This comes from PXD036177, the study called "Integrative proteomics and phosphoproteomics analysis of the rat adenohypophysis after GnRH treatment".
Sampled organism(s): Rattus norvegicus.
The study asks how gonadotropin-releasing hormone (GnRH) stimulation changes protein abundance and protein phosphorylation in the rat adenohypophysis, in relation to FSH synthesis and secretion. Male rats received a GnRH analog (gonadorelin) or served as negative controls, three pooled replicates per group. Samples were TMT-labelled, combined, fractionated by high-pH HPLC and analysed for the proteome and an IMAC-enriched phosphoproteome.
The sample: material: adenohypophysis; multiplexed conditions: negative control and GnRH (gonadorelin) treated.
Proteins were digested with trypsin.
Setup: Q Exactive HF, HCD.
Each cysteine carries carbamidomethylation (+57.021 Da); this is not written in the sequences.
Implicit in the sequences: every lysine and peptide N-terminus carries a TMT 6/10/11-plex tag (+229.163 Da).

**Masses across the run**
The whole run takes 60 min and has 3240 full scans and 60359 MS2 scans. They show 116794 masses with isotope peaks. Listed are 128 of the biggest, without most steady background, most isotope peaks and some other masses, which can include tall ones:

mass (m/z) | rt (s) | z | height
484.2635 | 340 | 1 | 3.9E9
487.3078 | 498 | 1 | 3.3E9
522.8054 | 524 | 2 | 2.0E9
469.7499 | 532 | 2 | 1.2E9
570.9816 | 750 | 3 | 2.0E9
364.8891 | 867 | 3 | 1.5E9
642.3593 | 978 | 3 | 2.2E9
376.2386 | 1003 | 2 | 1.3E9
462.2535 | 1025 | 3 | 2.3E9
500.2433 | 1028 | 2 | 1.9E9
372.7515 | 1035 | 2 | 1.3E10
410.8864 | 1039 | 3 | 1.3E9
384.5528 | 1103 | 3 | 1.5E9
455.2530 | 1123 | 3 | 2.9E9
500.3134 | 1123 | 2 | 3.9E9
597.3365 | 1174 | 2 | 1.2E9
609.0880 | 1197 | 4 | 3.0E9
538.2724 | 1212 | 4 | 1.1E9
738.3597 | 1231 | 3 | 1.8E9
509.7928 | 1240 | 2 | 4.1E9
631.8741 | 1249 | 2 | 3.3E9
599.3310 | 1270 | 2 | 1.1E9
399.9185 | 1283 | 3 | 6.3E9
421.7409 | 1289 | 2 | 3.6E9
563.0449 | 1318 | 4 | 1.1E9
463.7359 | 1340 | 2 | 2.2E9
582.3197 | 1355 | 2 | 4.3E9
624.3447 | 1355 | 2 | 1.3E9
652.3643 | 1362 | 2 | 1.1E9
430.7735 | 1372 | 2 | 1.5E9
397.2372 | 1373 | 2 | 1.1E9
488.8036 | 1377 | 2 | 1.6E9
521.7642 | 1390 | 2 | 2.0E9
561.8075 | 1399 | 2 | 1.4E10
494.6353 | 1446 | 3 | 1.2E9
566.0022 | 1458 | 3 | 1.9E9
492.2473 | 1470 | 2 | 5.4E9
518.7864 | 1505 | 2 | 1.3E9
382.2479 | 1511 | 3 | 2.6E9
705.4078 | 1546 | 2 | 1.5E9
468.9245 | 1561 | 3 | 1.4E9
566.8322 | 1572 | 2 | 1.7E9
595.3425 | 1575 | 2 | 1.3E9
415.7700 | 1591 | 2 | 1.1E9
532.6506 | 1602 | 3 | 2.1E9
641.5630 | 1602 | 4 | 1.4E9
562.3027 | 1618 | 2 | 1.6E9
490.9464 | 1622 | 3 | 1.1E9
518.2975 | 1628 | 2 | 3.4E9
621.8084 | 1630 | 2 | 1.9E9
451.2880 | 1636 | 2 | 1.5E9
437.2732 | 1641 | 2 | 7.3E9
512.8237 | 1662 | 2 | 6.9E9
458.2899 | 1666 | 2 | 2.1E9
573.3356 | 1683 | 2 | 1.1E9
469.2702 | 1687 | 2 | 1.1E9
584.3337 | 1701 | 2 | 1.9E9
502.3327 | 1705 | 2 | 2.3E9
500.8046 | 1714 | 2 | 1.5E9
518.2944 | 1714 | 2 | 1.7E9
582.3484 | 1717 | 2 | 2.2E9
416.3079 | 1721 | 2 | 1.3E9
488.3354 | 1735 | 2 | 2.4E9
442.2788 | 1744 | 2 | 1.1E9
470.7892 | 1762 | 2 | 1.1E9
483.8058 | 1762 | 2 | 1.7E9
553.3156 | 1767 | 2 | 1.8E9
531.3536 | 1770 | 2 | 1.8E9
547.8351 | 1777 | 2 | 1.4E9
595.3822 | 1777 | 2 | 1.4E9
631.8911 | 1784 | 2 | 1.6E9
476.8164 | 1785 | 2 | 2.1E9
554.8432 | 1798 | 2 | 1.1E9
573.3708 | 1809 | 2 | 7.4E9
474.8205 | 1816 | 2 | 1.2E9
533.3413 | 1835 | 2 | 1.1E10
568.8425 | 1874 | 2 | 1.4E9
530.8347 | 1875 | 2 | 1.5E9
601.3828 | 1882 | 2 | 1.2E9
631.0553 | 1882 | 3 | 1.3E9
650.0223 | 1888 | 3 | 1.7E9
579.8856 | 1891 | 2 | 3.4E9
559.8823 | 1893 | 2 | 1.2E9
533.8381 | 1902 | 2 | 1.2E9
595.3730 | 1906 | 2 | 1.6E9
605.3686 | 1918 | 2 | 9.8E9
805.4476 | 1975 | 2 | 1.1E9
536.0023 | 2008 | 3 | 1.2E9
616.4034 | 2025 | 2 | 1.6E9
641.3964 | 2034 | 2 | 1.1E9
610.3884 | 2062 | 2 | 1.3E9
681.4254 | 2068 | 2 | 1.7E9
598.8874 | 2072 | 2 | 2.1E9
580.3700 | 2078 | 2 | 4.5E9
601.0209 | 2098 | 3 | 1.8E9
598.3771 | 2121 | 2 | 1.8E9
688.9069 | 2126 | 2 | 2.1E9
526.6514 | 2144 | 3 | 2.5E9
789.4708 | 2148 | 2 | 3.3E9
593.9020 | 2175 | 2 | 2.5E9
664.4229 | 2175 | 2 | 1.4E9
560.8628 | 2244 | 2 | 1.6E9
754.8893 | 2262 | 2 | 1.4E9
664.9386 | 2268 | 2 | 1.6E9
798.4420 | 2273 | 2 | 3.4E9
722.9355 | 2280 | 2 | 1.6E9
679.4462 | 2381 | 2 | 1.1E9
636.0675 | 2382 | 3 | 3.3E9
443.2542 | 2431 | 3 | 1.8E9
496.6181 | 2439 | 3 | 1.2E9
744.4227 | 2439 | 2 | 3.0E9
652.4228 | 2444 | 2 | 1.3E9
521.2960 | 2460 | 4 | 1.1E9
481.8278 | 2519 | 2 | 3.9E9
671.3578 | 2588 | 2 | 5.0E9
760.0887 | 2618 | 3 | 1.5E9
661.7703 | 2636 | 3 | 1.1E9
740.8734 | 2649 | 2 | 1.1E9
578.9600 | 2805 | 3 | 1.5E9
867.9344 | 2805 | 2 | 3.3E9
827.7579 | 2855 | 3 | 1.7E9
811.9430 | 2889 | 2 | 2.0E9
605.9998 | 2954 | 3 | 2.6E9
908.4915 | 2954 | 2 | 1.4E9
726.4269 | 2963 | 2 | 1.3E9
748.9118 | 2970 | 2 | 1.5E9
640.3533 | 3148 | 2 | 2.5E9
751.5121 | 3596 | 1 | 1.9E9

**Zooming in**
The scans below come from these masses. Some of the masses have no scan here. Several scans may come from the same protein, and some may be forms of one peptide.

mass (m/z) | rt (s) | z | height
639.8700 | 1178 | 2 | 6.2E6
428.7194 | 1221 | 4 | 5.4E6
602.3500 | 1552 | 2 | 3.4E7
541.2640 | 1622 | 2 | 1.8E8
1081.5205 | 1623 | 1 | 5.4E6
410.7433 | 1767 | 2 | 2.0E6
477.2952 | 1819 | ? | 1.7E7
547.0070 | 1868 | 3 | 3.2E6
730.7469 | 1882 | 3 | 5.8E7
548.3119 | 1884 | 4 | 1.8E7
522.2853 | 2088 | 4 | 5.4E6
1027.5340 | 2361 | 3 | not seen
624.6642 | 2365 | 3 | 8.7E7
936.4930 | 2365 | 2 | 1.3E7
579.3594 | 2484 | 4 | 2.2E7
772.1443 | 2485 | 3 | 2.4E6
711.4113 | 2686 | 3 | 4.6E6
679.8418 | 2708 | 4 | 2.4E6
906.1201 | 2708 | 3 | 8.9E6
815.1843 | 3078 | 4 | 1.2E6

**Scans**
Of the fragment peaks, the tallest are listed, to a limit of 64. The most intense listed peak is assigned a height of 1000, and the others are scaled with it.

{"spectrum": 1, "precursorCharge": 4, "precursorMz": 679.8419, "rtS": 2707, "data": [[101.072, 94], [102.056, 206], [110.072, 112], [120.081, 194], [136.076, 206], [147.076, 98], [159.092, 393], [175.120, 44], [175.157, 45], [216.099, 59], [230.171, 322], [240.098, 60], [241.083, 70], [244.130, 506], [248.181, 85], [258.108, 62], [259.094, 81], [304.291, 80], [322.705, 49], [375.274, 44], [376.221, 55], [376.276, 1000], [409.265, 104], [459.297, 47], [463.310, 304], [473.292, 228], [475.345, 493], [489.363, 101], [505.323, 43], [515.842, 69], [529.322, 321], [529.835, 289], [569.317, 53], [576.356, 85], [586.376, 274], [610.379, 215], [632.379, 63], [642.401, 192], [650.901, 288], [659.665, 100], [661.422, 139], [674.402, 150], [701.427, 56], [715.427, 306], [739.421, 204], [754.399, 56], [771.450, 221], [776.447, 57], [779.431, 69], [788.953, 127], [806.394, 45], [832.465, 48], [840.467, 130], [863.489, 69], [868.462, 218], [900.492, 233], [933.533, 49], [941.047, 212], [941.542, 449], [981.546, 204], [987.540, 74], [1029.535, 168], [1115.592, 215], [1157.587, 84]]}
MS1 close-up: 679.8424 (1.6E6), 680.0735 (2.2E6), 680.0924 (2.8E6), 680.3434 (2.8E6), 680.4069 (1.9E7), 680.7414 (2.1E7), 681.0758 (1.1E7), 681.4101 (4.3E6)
Interpreted peaks:
* 376.276 = y1+
* 475.345 = y2+
* 661.422 = y3+
* 776.447 = y4+
* 863.489 = y5+
* 529.322 = b3+
* 642.401 = b4+
* 771.450 = b5+
* 900.492 = b6+
* 1029.535 = b7+
* 1157.587 = b8+
* 322.705 = y3-NH3++
* 101.072 = Q immonium
* 102.056 = E immonium
* 136.076 = Y immonium
* 159.092 = W immonium
* 230.171 = cleaved tag
Plausible peptides:
* VAELEEEQSQGSSSYSDWVK (prob. 99%)
From: Microtubule-associated protein 1A (Map1a, P34926)
Likely co-fragmented peptide: TKEQILEEFSK (3+, m/z 680.41): y2+ 463.310, y3+ 610.379, y4+ 739.421, y5+ 868.462, y6+ 981.546

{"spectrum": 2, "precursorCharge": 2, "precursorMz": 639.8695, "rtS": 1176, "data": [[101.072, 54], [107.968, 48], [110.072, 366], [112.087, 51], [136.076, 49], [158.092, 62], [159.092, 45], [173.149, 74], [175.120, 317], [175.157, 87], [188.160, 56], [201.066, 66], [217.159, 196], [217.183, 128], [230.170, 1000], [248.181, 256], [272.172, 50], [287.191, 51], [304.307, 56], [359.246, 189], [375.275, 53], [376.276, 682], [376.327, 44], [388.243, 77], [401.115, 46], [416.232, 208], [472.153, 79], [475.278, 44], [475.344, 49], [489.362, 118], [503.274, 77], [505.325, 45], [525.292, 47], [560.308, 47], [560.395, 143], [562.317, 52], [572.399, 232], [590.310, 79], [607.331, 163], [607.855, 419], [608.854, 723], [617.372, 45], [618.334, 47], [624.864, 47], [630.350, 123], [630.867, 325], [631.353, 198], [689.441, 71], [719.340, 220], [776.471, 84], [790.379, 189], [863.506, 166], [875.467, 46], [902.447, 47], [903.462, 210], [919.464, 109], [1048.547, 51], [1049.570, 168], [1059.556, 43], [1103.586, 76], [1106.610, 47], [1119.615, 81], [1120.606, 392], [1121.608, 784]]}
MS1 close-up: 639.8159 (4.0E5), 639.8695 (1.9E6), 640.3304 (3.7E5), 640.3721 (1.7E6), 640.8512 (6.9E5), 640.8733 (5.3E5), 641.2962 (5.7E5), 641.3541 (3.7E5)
Interpreted peaks:
* 376.276 = y1+
* 489.362 = y2+
* 560.395 = y3+
* 689.441 = y4+
* 776.471 = y5+
* 863.506 = y6+
* 287.191 = b1+
* 416.232 = b2+
* 719.340 = b5+
* 790.379 = b6+
* 903.462 = b7+
* 359.246 = y1-NH3+
* 388.243 = a2+
* 475.278 = a3+
* 875.467 = a7+
* 630.867 = prec-H2O++
* 631.353 = prec-NH3++
* 230.170 = cleaved tag
Plausible peptides:
* GESSEALK (prob. 99%)
From: Microtubule-associated protein 1A (Map1a, P34926)

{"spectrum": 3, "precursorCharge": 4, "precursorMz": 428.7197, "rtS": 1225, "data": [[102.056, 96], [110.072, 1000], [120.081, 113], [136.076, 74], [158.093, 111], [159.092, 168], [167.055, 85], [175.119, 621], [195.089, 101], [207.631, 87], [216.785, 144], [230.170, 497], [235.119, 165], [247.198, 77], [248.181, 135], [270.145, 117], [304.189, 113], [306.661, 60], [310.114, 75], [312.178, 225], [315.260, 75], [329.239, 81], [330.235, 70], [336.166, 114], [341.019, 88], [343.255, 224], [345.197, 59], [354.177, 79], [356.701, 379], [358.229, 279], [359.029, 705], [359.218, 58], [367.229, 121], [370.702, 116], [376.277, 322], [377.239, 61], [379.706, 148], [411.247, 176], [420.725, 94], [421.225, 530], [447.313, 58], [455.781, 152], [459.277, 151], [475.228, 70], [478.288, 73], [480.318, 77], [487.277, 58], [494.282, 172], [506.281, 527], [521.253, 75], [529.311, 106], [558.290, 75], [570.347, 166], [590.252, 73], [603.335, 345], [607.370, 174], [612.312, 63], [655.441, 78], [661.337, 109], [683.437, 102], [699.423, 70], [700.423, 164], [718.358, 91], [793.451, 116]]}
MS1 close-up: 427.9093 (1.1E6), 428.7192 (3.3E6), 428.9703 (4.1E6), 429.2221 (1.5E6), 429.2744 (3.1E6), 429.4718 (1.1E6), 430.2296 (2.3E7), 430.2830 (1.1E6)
Interpreted peaks:
* 175.119 = y1+
* 312.178 = y2+
* 411.247 = y3+
* 358.229 = b1+
* 459.277 = b2+
* 661.337 = b4+
* 718.358 = b5+
* 521.253 = b7++
* 158.093 = y1-NH3+
* 494.282 = y4-CH4SO+
* 607.370 = y5-CH4SO+
* 793.451 = y6-CH4SO+
* 330.235 = a1+
* 310.114 = int. DGH
* 110.072 = H immonium
* 159.092 = W immonium
* 230.170 = cleaved tag
Plausible peptides:
* QTSDGHWLM[Oxidation]VHR (prob. 99%)
From: Copine 3 (Cpne3, D3ZLA3)

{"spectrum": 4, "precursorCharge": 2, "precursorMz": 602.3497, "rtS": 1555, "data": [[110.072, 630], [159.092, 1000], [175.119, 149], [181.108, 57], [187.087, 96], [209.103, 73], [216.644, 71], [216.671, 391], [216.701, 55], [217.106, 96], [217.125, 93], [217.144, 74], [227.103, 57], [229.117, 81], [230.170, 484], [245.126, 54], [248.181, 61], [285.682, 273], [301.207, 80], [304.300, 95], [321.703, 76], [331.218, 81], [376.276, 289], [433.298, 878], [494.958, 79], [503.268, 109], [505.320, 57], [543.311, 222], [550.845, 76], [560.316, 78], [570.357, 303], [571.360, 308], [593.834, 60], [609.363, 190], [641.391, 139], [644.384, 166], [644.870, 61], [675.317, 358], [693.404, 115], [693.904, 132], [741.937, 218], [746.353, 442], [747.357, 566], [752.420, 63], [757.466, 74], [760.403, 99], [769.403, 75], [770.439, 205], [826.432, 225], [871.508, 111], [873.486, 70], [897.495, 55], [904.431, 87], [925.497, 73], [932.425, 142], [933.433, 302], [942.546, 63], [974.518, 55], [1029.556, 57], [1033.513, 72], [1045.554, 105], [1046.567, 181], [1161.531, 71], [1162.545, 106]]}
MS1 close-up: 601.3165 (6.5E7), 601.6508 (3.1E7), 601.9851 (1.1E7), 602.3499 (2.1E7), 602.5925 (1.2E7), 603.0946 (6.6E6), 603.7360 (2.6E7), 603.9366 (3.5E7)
Interpreted peaks:
* 175.119 = y1+
* 560.316 = y5+
* 760.403 = y7+
* 873.486 = y8+
* 331.218 = b1+
* 644.384 = b4+
* 757.466 = b5+
* 871.508 = b6+
* 942.546 = b7+
* 245.126 = y2-NH3+
* 593.834 = prec-NH3++
* 230.170 = cleaved tag
Plausible peptides:
* TLAEINASR (prob. 90%)
From: Cytoplasmic dynein 1 intermediate chain 2 (Dync1i2, Q62871)

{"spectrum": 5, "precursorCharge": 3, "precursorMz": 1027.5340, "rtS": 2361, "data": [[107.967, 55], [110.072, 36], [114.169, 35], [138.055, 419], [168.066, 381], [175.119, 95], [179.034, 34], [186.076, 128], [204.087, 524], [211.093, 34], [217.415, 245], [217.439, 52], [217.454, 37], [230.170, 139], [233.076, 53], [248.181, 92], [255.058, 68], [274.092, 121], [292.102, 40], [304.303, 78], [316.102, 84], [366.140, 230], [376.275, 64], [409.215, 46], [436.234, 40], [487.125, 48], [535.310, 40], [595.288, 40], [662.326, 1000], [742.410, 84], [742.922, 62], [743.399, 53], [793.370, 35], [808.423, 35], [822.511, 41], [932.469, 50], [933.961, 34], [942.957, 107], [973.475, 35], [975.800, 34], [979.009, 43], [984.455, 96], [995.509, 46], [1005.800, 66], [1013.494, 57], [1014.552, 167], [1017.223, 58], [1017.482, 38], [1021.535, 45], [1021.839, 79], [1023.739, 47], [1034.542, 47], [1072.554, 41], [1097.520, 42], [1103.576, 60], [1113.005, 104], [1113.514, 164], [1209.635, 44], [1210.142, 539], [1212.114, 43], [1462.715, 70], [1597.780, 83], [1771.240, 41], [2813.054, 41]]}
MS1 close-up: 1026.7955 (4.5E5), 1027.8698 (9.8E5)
Interpreted peaks:
* 175.119 = y1+
* 436.234 = y3+
* 662.326 = y5+
* 1013.494 = y8+
* 742.410 = y10++
* 535.310 = b3+
* 743.399 = b5+
* 1072.554 = b8+
* 1597.780 = b12+
* 1034.542 = b14++
* 1210.142 = b17++
* 1021.535 = prec-H2O+++
* 1021.839 = prec-NH3+++
* 110.072 = H immonium
* 230.170 = cleaved tag
Plausible peptides:
* GTFAHLSELHCDKLHVDPENFR (prob. 90%)
From: Hemoglobin subunit beta-1 (Hbb, P02091) (or a close relative)

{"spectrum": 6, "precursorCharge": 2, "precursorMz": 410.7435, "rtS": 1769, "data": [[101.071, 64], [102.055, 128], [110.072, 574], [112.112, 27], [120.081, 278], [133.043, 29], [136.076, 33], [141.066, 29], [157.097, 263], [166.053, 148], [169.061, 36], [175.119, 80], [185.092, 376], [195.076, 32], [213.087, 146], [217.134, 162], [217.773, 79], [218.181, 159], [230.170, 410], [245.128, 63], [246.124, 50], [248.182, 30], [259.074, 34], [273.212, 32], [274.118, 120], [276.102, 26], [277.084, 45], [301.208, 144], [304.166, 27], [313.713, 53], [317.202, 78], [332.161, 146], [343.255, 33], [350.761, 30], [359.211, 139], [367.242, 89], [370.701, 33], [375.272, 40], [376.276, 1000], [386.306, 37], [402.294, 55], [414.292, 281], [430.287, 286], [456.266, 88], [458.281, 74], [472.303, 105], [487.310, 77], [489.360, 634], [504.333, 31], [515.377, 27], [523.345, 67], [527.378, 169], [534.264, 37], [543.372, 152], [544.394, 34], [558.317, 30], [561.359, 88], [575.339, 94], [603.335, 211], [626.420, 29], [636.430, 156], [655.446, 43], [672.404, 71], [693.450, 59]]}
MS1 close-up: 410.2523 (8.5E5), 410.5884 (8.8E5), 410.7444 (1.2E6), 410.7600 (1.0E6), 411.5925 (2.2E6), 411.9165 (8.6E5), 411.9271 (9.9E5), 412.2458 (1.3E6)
Interpreted peaks: none made
Plausible peptides: unidentified

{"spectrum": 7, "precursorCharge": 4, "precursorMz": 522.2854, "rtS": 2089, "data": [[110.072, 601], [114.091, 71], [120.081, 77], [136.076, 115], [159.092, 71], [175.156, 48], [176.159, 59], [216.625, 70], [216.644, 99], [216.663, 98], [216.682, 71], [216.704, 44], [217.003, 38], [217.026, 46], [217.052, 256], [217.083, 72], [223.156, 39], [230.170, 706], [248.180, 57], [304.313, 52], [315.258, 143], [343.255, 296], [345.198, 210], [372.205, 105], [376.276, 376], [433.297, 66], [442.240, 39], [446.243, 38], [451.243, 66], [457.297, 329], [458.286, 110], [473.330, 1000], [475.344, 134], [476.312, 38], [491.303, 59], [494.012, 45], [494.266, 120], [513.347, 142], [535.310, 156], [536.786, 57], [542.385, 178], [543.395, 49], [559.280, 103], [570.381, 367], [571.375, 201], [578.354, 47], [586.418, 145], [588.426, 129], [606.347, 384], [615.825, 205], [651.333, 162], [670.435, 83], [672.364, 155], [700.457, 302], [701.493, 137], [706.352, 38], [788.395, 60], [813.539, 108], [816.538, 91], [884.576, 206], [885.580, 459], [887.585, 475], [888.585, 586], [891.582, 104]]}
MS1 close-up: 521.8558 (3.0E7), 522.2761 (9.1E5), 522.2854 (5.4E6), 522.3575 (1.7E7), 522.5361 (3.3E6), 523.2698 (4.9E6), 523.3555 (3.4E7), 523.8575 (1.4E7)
Interpreted peaks:
* 451.243 = y5++
* 615.825 = y8++
* 672.364 = y9++
* 494.266 = y10+++
* 535.310 = b3+
* 606.347 = b4+
* 372.205 = b5++
* 536.786 = b8++
* 114.091 = y1-H2O+
* 442.240 = y5-H2O++
* 578.354 = a4+
* 110.072 = H immonium
* 120.081 = F immonium
* 230.170 = cleaved tag
Plausible peptides:
* GTFAHLSELHCDKL (prob. 45%)
* something else (prob. 55%)
From: Hemoglobin subunit beta-1 (Hbb, P02091) (or a close relative), if the peptide is right

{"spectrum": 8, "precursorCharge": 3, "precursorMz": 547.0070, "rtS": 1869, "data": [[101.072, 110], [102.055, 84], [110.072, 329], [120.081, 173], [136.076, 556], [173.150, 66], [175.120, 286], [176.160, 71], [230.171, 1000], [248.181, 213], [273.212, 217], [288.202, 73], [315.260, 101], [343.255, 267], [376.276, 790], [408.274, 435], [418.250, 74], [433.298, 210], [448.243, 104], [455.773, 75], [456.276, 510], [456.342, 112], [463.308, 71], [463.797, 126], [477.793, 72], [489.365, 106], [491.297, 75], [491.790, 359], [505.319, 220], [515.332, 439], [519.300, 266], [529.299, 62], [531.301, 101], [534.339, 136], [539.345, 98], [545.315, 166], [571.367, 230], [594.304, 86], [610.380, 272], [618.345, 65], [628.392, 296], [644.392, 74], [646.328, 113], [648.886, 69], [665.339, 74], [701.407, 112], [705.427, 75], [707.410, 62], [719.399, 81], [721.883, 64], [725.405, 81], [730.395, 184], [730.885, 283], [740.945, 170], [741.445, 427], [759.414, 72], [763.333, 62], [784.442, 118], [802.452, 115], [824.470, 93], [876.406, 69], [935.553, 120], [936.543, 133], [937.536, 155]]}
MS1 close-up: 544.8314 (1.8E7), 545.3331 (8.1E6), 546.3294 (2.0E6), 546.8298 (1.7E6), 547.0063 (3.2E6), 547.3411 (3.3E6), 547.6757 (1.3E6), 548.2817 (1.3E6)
Interpreted peaks:
* 376.276 = y1+
* 539.345 = y2+
* 610.380 = y3+
* 725.405 = y4+
* 824.470 = y5+
* 648.886 = y7++
* 343.255 = b1+
* 408.274 = b3++
* 315.260 = a1+
* 136.076 = Y immonium
* 230.171 = cleaved tag
Plausible peptides:
* IKDVDAYK (prob. 99%)
From: Up-regulator of cell proliferation (Urgcp, A0A8I6AE57)

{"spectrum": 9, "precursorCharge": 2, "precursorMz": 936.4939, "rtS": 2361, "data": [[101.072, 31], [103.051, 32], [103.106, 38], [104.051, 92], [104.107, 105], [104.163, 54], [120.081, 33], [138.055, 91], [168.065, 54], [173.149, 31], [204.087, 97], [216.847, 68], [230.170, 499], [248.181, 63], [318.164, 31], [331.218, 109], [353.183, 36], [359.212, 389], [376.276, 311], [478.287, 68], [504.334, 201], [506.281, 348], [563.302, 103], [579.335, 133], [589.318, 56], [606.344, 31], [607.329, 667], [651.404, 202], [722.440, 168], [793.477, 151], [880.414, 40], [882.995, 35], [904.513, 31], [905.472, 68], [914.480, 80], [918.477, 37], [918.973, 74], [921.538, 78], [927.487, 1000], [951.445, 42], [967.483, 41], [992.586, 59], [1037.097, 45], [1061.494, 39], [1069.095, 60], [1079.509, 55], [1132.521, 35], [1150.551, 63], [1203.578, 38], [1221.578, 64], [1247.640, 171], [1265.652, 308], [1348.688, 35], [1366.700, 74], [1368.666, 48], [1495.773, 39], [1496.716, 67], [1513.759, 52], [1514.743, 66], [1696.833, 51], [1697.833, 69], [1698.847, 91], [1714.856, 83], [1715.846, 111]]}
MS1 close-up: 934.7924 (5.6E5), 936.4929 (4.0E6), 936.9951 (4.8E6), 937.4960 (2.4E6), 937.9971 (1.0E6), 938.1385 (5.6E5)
Interpreted peaks:
* 376.276 = y1+
* 504.334 = y2+
* 651.404 = y3+
* 722.440 = y4+
* 793.477 = y5+
* 921.538 = y6+
* 1265.652 = y9+
* 1366.700 = y10+
* 1513.759 = y11+
* 359.212 = b1+
* 506.281 = b2+
* 607.329 = b3+
* 880.414 = b5+
* 951.445 = b6+
* 1079.509 = b7+
* 1150.551 = b8+
* 1221.578 = b9+
* 1496.716 = b11+
* 904.513 = y6-NH3+
* 1348.688 = y10-H2O+
* 589.318 = b3-H2O+
* 1061.494 = b7-H2O+
* 1132.521 = b8-H2O+
* 1203.578 = b9-H2O+
* 331.218 = a1+
* 478.287 = a2+
* 579.335 = a3+
* 927.487 = prec-H2O++
* 101.072 = Q immonium
* 120.081 = F immonium
* 230.170 = cleaved tag
Plausible peptides:
* EFTP[Oxidation]CAQAAFQK (prob. 90%)
From: Hemoglobin subunit beta-1 (Hbb, P02091) (or a close relative)

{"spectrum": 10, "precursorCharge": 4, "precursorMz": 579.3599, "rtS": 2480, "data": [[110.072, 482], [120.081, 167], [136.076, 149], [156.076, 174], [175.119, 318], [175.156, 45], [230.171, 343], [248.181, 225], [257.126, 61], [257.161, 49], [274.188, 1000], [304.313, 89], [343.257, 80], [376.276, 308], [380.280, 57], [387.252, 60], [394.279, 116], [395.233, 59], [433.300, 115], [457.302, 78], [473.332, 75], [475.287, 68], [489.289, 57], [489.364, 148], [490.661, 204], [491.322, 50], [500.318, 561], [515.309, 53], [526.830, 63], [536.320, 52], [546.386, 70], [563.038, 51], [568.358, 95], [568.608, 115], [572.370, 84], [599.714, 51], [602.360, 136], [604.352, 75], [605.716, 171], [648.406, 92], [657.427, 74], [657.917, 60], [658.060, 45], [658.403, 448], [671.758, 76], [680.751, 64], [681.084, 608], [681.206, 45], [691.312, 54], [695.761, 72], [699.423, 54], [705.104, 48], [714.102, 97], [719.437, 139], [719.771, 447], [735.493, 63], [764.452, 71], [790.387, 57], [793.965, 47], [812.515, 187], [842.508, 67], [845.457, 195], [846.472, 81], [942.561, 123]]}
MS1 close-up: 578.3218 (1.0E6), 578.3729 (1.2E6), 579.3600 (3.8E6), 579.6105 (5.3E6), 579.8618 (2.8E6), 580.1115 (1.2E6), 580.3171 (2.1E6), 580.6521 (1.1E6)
Interpreted peaks:
* 175.119 = y1+
* 274.188 = y2+
* 845.457 = y7+
* 658.403 = y9++
* 764.452 = y11++
* 658.060 = y13+++
* 343.257 = b1+
* 394.279 = b3++
* 500.318 = b5++
* 735.493 = b7++
* 490.661 = b7+++
* 605.716 = b10+++
* 681.084 = b12+++
* 714.102 = b13+++
* 257.161 = y2-NH3+
* 120.081 = F immonium
* 230.171 = cleaved tag
Plausible peptides:
* LSKPDLKPFTPEVR (prob. 95%)
From: Microtubule-associated protein 1A (Map1a, P34926)

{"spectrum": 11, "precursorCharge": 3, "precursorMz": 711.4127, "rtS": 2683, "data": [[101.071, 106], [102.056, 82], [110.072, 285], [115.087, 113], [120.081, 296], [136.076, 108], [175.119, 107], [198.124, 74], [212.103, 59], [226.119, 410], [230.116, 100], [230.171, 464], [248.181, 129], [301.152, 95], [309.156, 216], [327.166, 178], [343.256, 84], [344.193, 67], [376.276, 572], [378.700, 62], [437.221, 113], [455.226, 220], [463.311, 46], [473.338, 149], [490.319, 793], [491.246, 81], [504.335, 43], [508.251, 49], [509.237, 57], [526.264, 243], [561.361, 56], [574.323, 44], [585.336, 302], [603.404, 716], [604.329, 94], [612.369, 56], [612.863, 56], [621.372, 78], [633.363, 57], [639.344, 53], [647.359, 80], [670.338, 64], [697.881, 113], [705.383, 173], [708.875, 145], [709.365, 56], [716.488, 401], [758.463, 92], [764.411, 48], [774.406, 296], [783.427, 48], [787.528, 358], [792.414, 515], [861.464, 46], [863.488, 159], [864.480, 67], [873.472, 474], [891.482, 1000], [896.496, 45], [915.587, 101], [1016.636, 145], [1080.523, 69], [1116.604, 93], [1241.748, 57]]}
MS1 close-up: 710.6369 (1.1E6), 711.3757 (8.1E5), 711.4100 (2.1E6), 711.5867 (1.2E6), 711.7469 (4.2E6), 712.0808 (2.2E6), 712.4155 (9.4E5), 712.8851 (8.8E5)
Interpreted peaks:
* 376.276 = y1+
* 490.319 = y2+
* 603.404 = y3+
* 716.488 = y4+
* 787.528 = y5+
* 915.587 = y6+
* 1016.636 = y7+
* 1241.748 = y9+
* 621.372 = y9++
* 491.246 = b2+
* 604.329 = b3+
* 705.383 = b4+
* 792.414 = b5+
* 891.482 = b6+
* 1116.604 = b8+
* 612.369 = y9-H2O++
* 612.863 = y9-NH3++
* 863.488 = y14-NH3++
* 774.406 = b5-H2O+
* 873.472 = b6-H2O+
* 198.124 = int. PQ-CO
* 212.103 = int. QT-H2O
* 226.119 = int. PQ
* 230.116 = int. QT
* 301.152 = int. TQA
* 309.156 = int. PQT-H2O
* 327.166 = int. PQT
* 455.226 = int. PQTQ
* 526.264 = int. PQTQA
* 639.344 = int. PQTQAL
* 101.071 = Q immonium
* 230.171 = cleaved tag
Plausible peptides:
* CTLTSVPQTQALLNK (prob. 99%)
From: SEC24 homolog A, COPII coat complex component (Sec24a, D3ZZA8)

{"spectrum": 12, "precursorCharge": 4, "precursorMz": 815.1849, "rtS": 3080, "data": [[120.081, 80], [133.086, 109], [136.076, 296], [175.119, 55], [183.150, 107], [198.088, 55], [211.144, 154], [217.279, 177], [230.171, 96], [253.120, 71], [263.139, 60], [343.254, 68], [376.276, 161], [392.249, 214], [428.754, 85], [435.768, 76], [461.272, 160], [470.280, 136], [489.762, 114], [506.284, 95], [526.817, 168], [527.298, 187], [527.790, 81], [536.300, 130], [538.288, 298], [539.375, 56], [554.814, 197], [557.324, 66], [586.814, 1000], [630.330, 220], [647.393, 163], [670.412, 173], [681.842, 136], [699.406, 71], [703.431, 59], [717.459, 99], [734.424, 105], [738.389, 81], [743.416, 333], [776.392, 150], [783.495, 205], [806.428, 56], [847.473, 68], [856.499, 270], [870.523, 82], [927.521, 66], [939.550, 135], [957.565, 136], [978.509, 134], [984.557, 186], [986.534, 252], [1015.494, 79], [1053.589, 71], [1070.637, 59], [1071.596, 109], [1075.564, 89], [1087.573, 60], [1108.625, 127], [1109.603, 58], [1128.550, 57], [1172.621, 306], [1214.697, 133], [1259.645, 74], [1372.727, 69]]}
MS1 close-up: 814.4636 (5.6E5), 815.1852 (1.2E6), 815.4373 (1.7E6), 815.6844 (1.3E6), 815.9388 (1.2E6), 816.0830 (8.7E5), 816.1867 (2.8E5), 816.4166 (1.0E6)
Interpreted peaks:
* 376.276 = y1+
* 647.393 = y4+
* 734.424 = y5+
* 978.509 = y7+
* 489.762 = y7++
* 1075.564 = y8+
* 538.288 = y8++
* 1172.621 = y9+
* 586.814 = y9++
* 630.330 = b4+
* 743.416 = b5+
* 856.499 = b6+
* 984.557 = b7+
* 1071.596 = b8+
* 1259.645 = b10+
* 1372.727 = b11+
* 506.284 = y8-CH4SO++
* 1108.625 = y9-CH4SO+
* 554.814 = y9-CH4SO++
* 1053.589 = b8-H2O+
* 183.150 = int. PI-CO
* 211.144 = int. PI
* 230.171 = cleaved tag
Plausible peptides:
* EAEALLQSMGLTTDSPIVPPPM[Oxidation]SPSSK (prob. 99%)
From: a variant or close relative of Cytoplasmic dynein 1 intermediate chain 2 (Dync1i2, Q62871)

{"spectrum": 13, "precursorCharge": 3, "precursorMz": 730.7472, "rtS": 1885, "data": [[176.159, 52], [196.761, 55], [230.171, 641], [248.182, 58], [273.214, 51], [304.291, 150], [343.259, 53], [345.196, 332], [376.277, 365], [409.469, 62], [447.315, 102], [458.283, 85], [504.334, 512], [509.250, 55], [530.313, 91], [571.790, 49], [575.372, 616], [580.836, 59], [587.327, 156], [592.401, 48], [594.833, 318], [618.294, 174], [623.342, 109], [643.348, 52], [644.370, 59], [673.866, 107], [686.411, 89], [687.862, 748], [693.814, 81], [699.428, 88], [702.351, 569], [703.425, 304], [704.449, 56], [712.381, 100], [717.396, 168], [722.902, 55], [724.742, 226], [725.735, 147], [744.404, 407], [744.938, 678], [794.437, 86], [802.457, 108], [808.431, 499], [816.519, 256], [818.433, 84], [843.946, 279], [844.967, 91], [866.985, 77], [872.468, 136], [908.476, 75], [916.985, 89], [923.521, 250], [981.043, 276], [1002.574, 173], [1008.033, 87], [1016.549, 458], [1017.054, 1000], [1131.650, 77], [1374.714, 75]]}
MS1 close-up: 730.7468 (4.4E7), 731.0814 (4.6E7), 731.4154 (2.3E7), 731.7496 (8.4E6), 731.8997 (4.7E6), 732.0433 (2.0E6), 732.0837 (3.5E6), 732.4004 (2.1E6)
Interpreted peaks:
* 376.277 = y1+
* 447.315 = y2+
* 504.334 = y3+
* 575.372 = y4+
* 703.425 = y5+
* 816.519 = y6+
* 1002.574 = y8+
* 744.938 = y10++
* 802.457 = y11++
* 866.985 = y12++
* 923.521 = y13++
* 345.196 = b1+
* 458.283 = b2+
* 587.327 = b3+
* 702.351 = b4+
* 530.313 = b5++
* 594.833 = b6++
* 623.342 = b7++
* 1374.714 = b8+
* 687.862 = b8++
* 744.404 = b9++
* 808.431 = b10++
* 843.946 = b11++
* 872.468 = b12++
* 686.411 = y5-NH3+
* 724.742 = prec-H2O+++
* 230.171 = cleaved tag
Plausible peptides:
* DLEDKEGEIQAGAK (prob. 99%)
From: Cytoplasmic dynein 1 intermediate chain 2 (Dync1i2, Q62871)

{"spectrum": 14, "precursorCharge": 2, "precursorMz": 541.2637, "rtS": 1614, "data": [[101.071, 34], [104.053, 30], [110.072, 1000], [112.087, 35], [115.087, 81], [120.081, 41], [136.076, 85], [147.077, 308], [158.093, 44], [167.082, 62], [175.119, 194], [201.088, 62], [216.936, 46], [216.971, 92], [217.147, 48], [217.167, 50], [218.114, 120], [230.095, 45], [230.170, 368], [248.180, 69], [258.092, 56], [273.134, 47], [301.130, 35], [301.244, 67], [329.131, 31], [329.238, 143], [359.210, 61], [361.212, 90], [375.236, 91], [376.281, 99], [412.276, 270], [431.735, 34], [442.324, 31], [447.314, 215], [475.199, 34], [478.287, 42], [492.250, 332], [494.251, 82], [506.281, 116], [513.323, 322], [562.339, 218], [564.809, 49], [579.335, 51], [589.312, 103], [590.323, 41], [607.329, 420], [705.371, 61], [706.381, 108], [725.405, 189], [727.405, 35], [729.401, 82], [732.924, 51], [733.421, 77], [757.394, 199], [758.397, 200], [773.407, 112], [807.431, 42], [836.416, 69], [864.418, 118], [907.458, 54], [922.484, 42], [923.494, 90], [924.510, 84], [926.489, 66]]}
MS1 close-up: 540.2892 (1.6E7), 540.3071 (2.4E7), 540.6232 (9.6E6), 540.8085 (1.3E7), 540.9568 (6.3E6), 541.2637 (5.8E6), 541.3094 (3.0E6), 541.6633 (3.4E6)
Relative to scan 9, this peptide measures about 790.46 Da lighter. Shared peaks include that scan's b1+, b2+ and b3+. Moved by the same mass: that scan's y9+ to 475.199 (y4+ here).
Interpreted peaks:
* 147.077 = y1+
* 218.114 = y2+
* 475.199 = y4+
* 359.210 = b1+
* 506.281 = b2+
* 607.329 = b3+
* 864.418 = b5+
* 201.088 = y2-NH3+
* 589.312 = b3-H2O+
* 478.287 = a2+
* 579.335 = a3+
* 836.416 = a5+
* 101.071 = Q immonium
* 120.081 = F immonium
* 230.170 = cleaved tag
Plausible peptides:
* EFTPCAQ (prob. 95%)
From: Hemoglobin subunit beta-1 (Hbb, P02091) (or a close relative)

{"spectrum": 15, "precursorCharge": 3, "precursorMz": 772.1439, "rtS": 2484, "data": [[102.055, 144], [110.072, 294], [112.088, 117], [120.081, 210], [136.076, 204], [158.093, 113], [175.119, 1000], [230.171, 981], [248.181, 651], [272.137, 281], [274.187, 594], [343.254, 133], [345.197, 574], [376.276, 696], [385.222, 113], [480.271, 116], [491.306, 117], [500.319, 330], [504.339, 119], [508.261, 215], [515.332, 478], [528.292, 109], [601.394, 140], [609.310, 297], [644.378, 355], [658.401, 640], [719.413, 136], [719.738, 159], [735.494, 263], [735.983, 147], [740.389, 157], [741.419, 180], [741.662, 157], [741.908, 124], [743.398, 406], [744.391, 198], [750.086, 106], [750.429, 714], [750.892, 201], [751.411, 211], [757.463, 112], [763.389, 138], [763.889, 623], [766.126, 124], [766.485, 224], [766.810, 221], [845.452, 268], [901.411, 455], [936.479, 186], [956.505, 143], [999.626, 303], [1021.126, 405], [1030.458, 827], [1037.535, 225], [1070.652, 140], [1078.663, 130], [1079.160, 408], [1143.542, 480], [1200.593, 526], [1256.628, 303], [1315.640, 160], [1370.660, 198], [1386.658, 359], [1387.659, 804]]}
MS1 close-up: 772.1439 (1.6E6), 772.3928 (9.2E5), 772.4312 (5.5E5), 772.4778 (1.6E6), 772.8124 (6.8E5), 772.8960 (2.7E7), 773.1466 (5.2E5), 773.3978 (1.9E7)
Same neutral mass as scan 10, in a different charge state and at about the same time. Recurring here: that scan's b1+, b5++, b7++, y1+, y2+, y7+ and y9++.
Interpreted peaks:
* 175.119 = y1+
* 274.187 = y2+
* 845.452 = y7+
* 658.401 = y9++
* 343.254 = b1+
* 999.626 = b5+
* 500.319 = b5++
* 735.494 = b7++
* 1021.126 = b12++
* 1070.652 = b13++
* 158.093 = y1-NH3+
* 385.222 = y3-H2O+
* 491.306 = b5-H2O++
* 102.055 = E immonium
* 112.088 = R-NH3 immonium
* 120.081 = F immonium
* 230.171 = cleaved tag
Plausible peptides:
* LSKPDLKPFTPEVR (prob. 90%)
From: Microtubule-associated protein 1A (Map1a, P34926)
Likely co-fragmented peptide: DYTYEELLNR (2+, m/z 772.89): b2+ 508.261, y4+ 515.332, b3+ 609.310, y5+ 644.378, b5+ 901.411, y7+ 936.479, b6+ 1030.458, y8+ 1037.535, b7+ 1143.542, y9+ 1200.593, b8+ 1256.628

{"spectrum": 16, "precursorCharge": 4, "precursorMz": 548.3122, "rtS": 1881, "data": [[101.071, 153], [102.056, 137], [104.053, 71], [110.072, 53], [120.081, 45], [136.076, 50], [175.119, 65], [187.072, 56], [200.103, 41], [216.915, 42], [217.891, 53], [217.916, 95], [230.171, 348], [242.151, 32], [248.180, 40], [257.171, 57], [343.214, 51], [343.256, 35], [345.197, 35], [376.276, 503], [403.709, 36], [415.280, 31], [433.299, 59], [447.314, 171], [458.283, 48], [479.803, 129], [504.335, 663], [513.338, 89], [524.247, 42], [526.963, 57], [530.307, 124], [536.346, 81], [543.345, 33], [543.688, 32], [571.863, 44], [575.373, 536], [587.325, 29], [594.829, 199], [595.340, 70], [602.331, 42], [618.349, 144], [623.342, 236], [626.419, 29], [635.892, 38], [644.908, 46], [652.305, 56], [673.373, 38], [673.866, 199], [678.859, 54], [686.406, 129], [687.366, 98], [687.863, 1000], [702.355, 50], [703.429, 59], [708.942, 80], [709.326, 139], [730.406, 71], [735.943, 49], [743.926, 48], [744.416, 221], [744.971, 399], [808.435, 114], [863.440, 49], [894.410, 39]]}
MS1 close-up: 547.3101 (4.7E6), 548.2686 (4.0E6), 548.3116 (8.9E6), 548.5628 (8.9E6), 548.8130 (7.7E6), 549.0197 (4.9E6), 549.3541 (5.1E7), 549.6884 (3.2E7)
Same neutral mass as scan 13, at another charge and at about the same time. The peaks in common include that scan's b7++, b8++, b10++, y1+, y2+, y3+, y4+ and y5+.
Interpreted peaks:
* 376.276 = y1+
* 447.314 = y2+
* 504.335 = y3+
* 575.373 = y4+
* 703.429 = y5+
* 345.197 = b1+
* 458.283 = b2+
* 587.325 = b3+
* 702.355 = b4+
* 530.307 = b5++
* 594.829 = b6++
* 623.342 = b7++
* 687.863 = b8++
* 808.435 = b10++
* 686.406 = y5-NH3+
* 735.943 = y10-H2O++
* 678.859 = b8-H2O++
* 187.072 = int. EG
* 200.103 = int. QA
* 242.151 = int. IQ
* 673.373 = int. KEGE
* 101.071 = Q immonium
* 102.056 = E immonium
* 230.171 = cleaved tag
Plausible peptides:
* DLEDKEGEIQAGAK (prob. 99%)
From: Cytoplasmic dynein 1 intermediate chain 2 (Dync1i2, Q62871)

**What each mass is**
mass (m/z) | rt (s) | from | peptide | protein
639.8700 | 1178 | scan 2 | GESSEALK | Map1a
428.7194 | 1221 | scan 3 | QTSDGHWLM[Oxidation]VHR | Cpne3
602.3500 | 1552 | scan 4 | TLAEINASR | Dync1i2
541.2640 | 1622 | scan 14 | EFTPCAQ | Hbb (or a close relative)
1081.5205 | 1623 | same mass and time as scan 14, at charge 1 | EFTPCAQ | Hbb (or a close relative)
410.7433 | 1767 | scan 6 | unknown | -
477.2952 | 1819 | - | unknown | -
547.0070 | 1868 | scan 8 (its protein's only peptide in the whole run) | IKDVDAYK | Urgcp (rests on one peptide)
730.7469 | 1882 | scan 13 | DLEDKEGEIQAGAK | Dync1i2
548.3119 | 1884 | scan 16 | DLEDKEGEIQAGAK | Dync1i2
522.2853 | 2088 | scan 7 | GTFAHLSELHCDKL (only a guess) | Hbb (or a close relative), if the peptide is right
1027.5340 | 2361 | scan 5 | GTFAHLSELHCDKLHVDPENFR | Hbb (or a close relative)
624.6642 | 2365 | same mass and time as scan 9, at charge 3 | EFTP[Oxidation]CAQAAFQK | Hbb (or a close relative)
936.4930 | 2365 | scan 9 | EFTP[Oxidation]CAQAAFQK | Hbb (or a close relative)
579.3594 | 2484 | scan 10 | LSKPDLKPFTPEVR | Map1a
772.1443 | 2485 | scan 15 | LSKPDLKPFTPEVR | Map1a
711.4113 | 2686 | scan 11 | CTLTSVPQTQALLNK | Sec24a
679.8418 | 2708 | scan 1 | VAELEEEQSQGSSSYSDWVK | Map1a
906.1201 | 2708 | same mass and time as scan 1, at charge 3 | VAELEEEQSQGSSSYSDWVK | Map1a
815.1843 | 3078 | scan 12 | EAEALLQSMGLTTDSPIVPPPM[Oxidation]SPSSK | a variant or close relative of Dync1i2

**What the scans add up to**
- Scans 1, 2, 10 and 15: 3 peptides of Microtubule-associated protein 1A (Map1a, P34926). These scans cover residues 106-125, 382-389 and 459-472 of its 2774 residues.
- Scans 4, 12, 13 and 16: 3 peptides of Cytoplasmic dynein 1 intermediate chain 2 (Dync1i2, Q62871) or of its close relatives.
- Scans 5, 9 and 14: 3 peptides of Hemoglobin subunit beta-1 (Hbb, P02091). These scans cover residues 84-105 and 122-133 of its 147 residues. Each could also come from a close relative. Scan 7 may belong here too.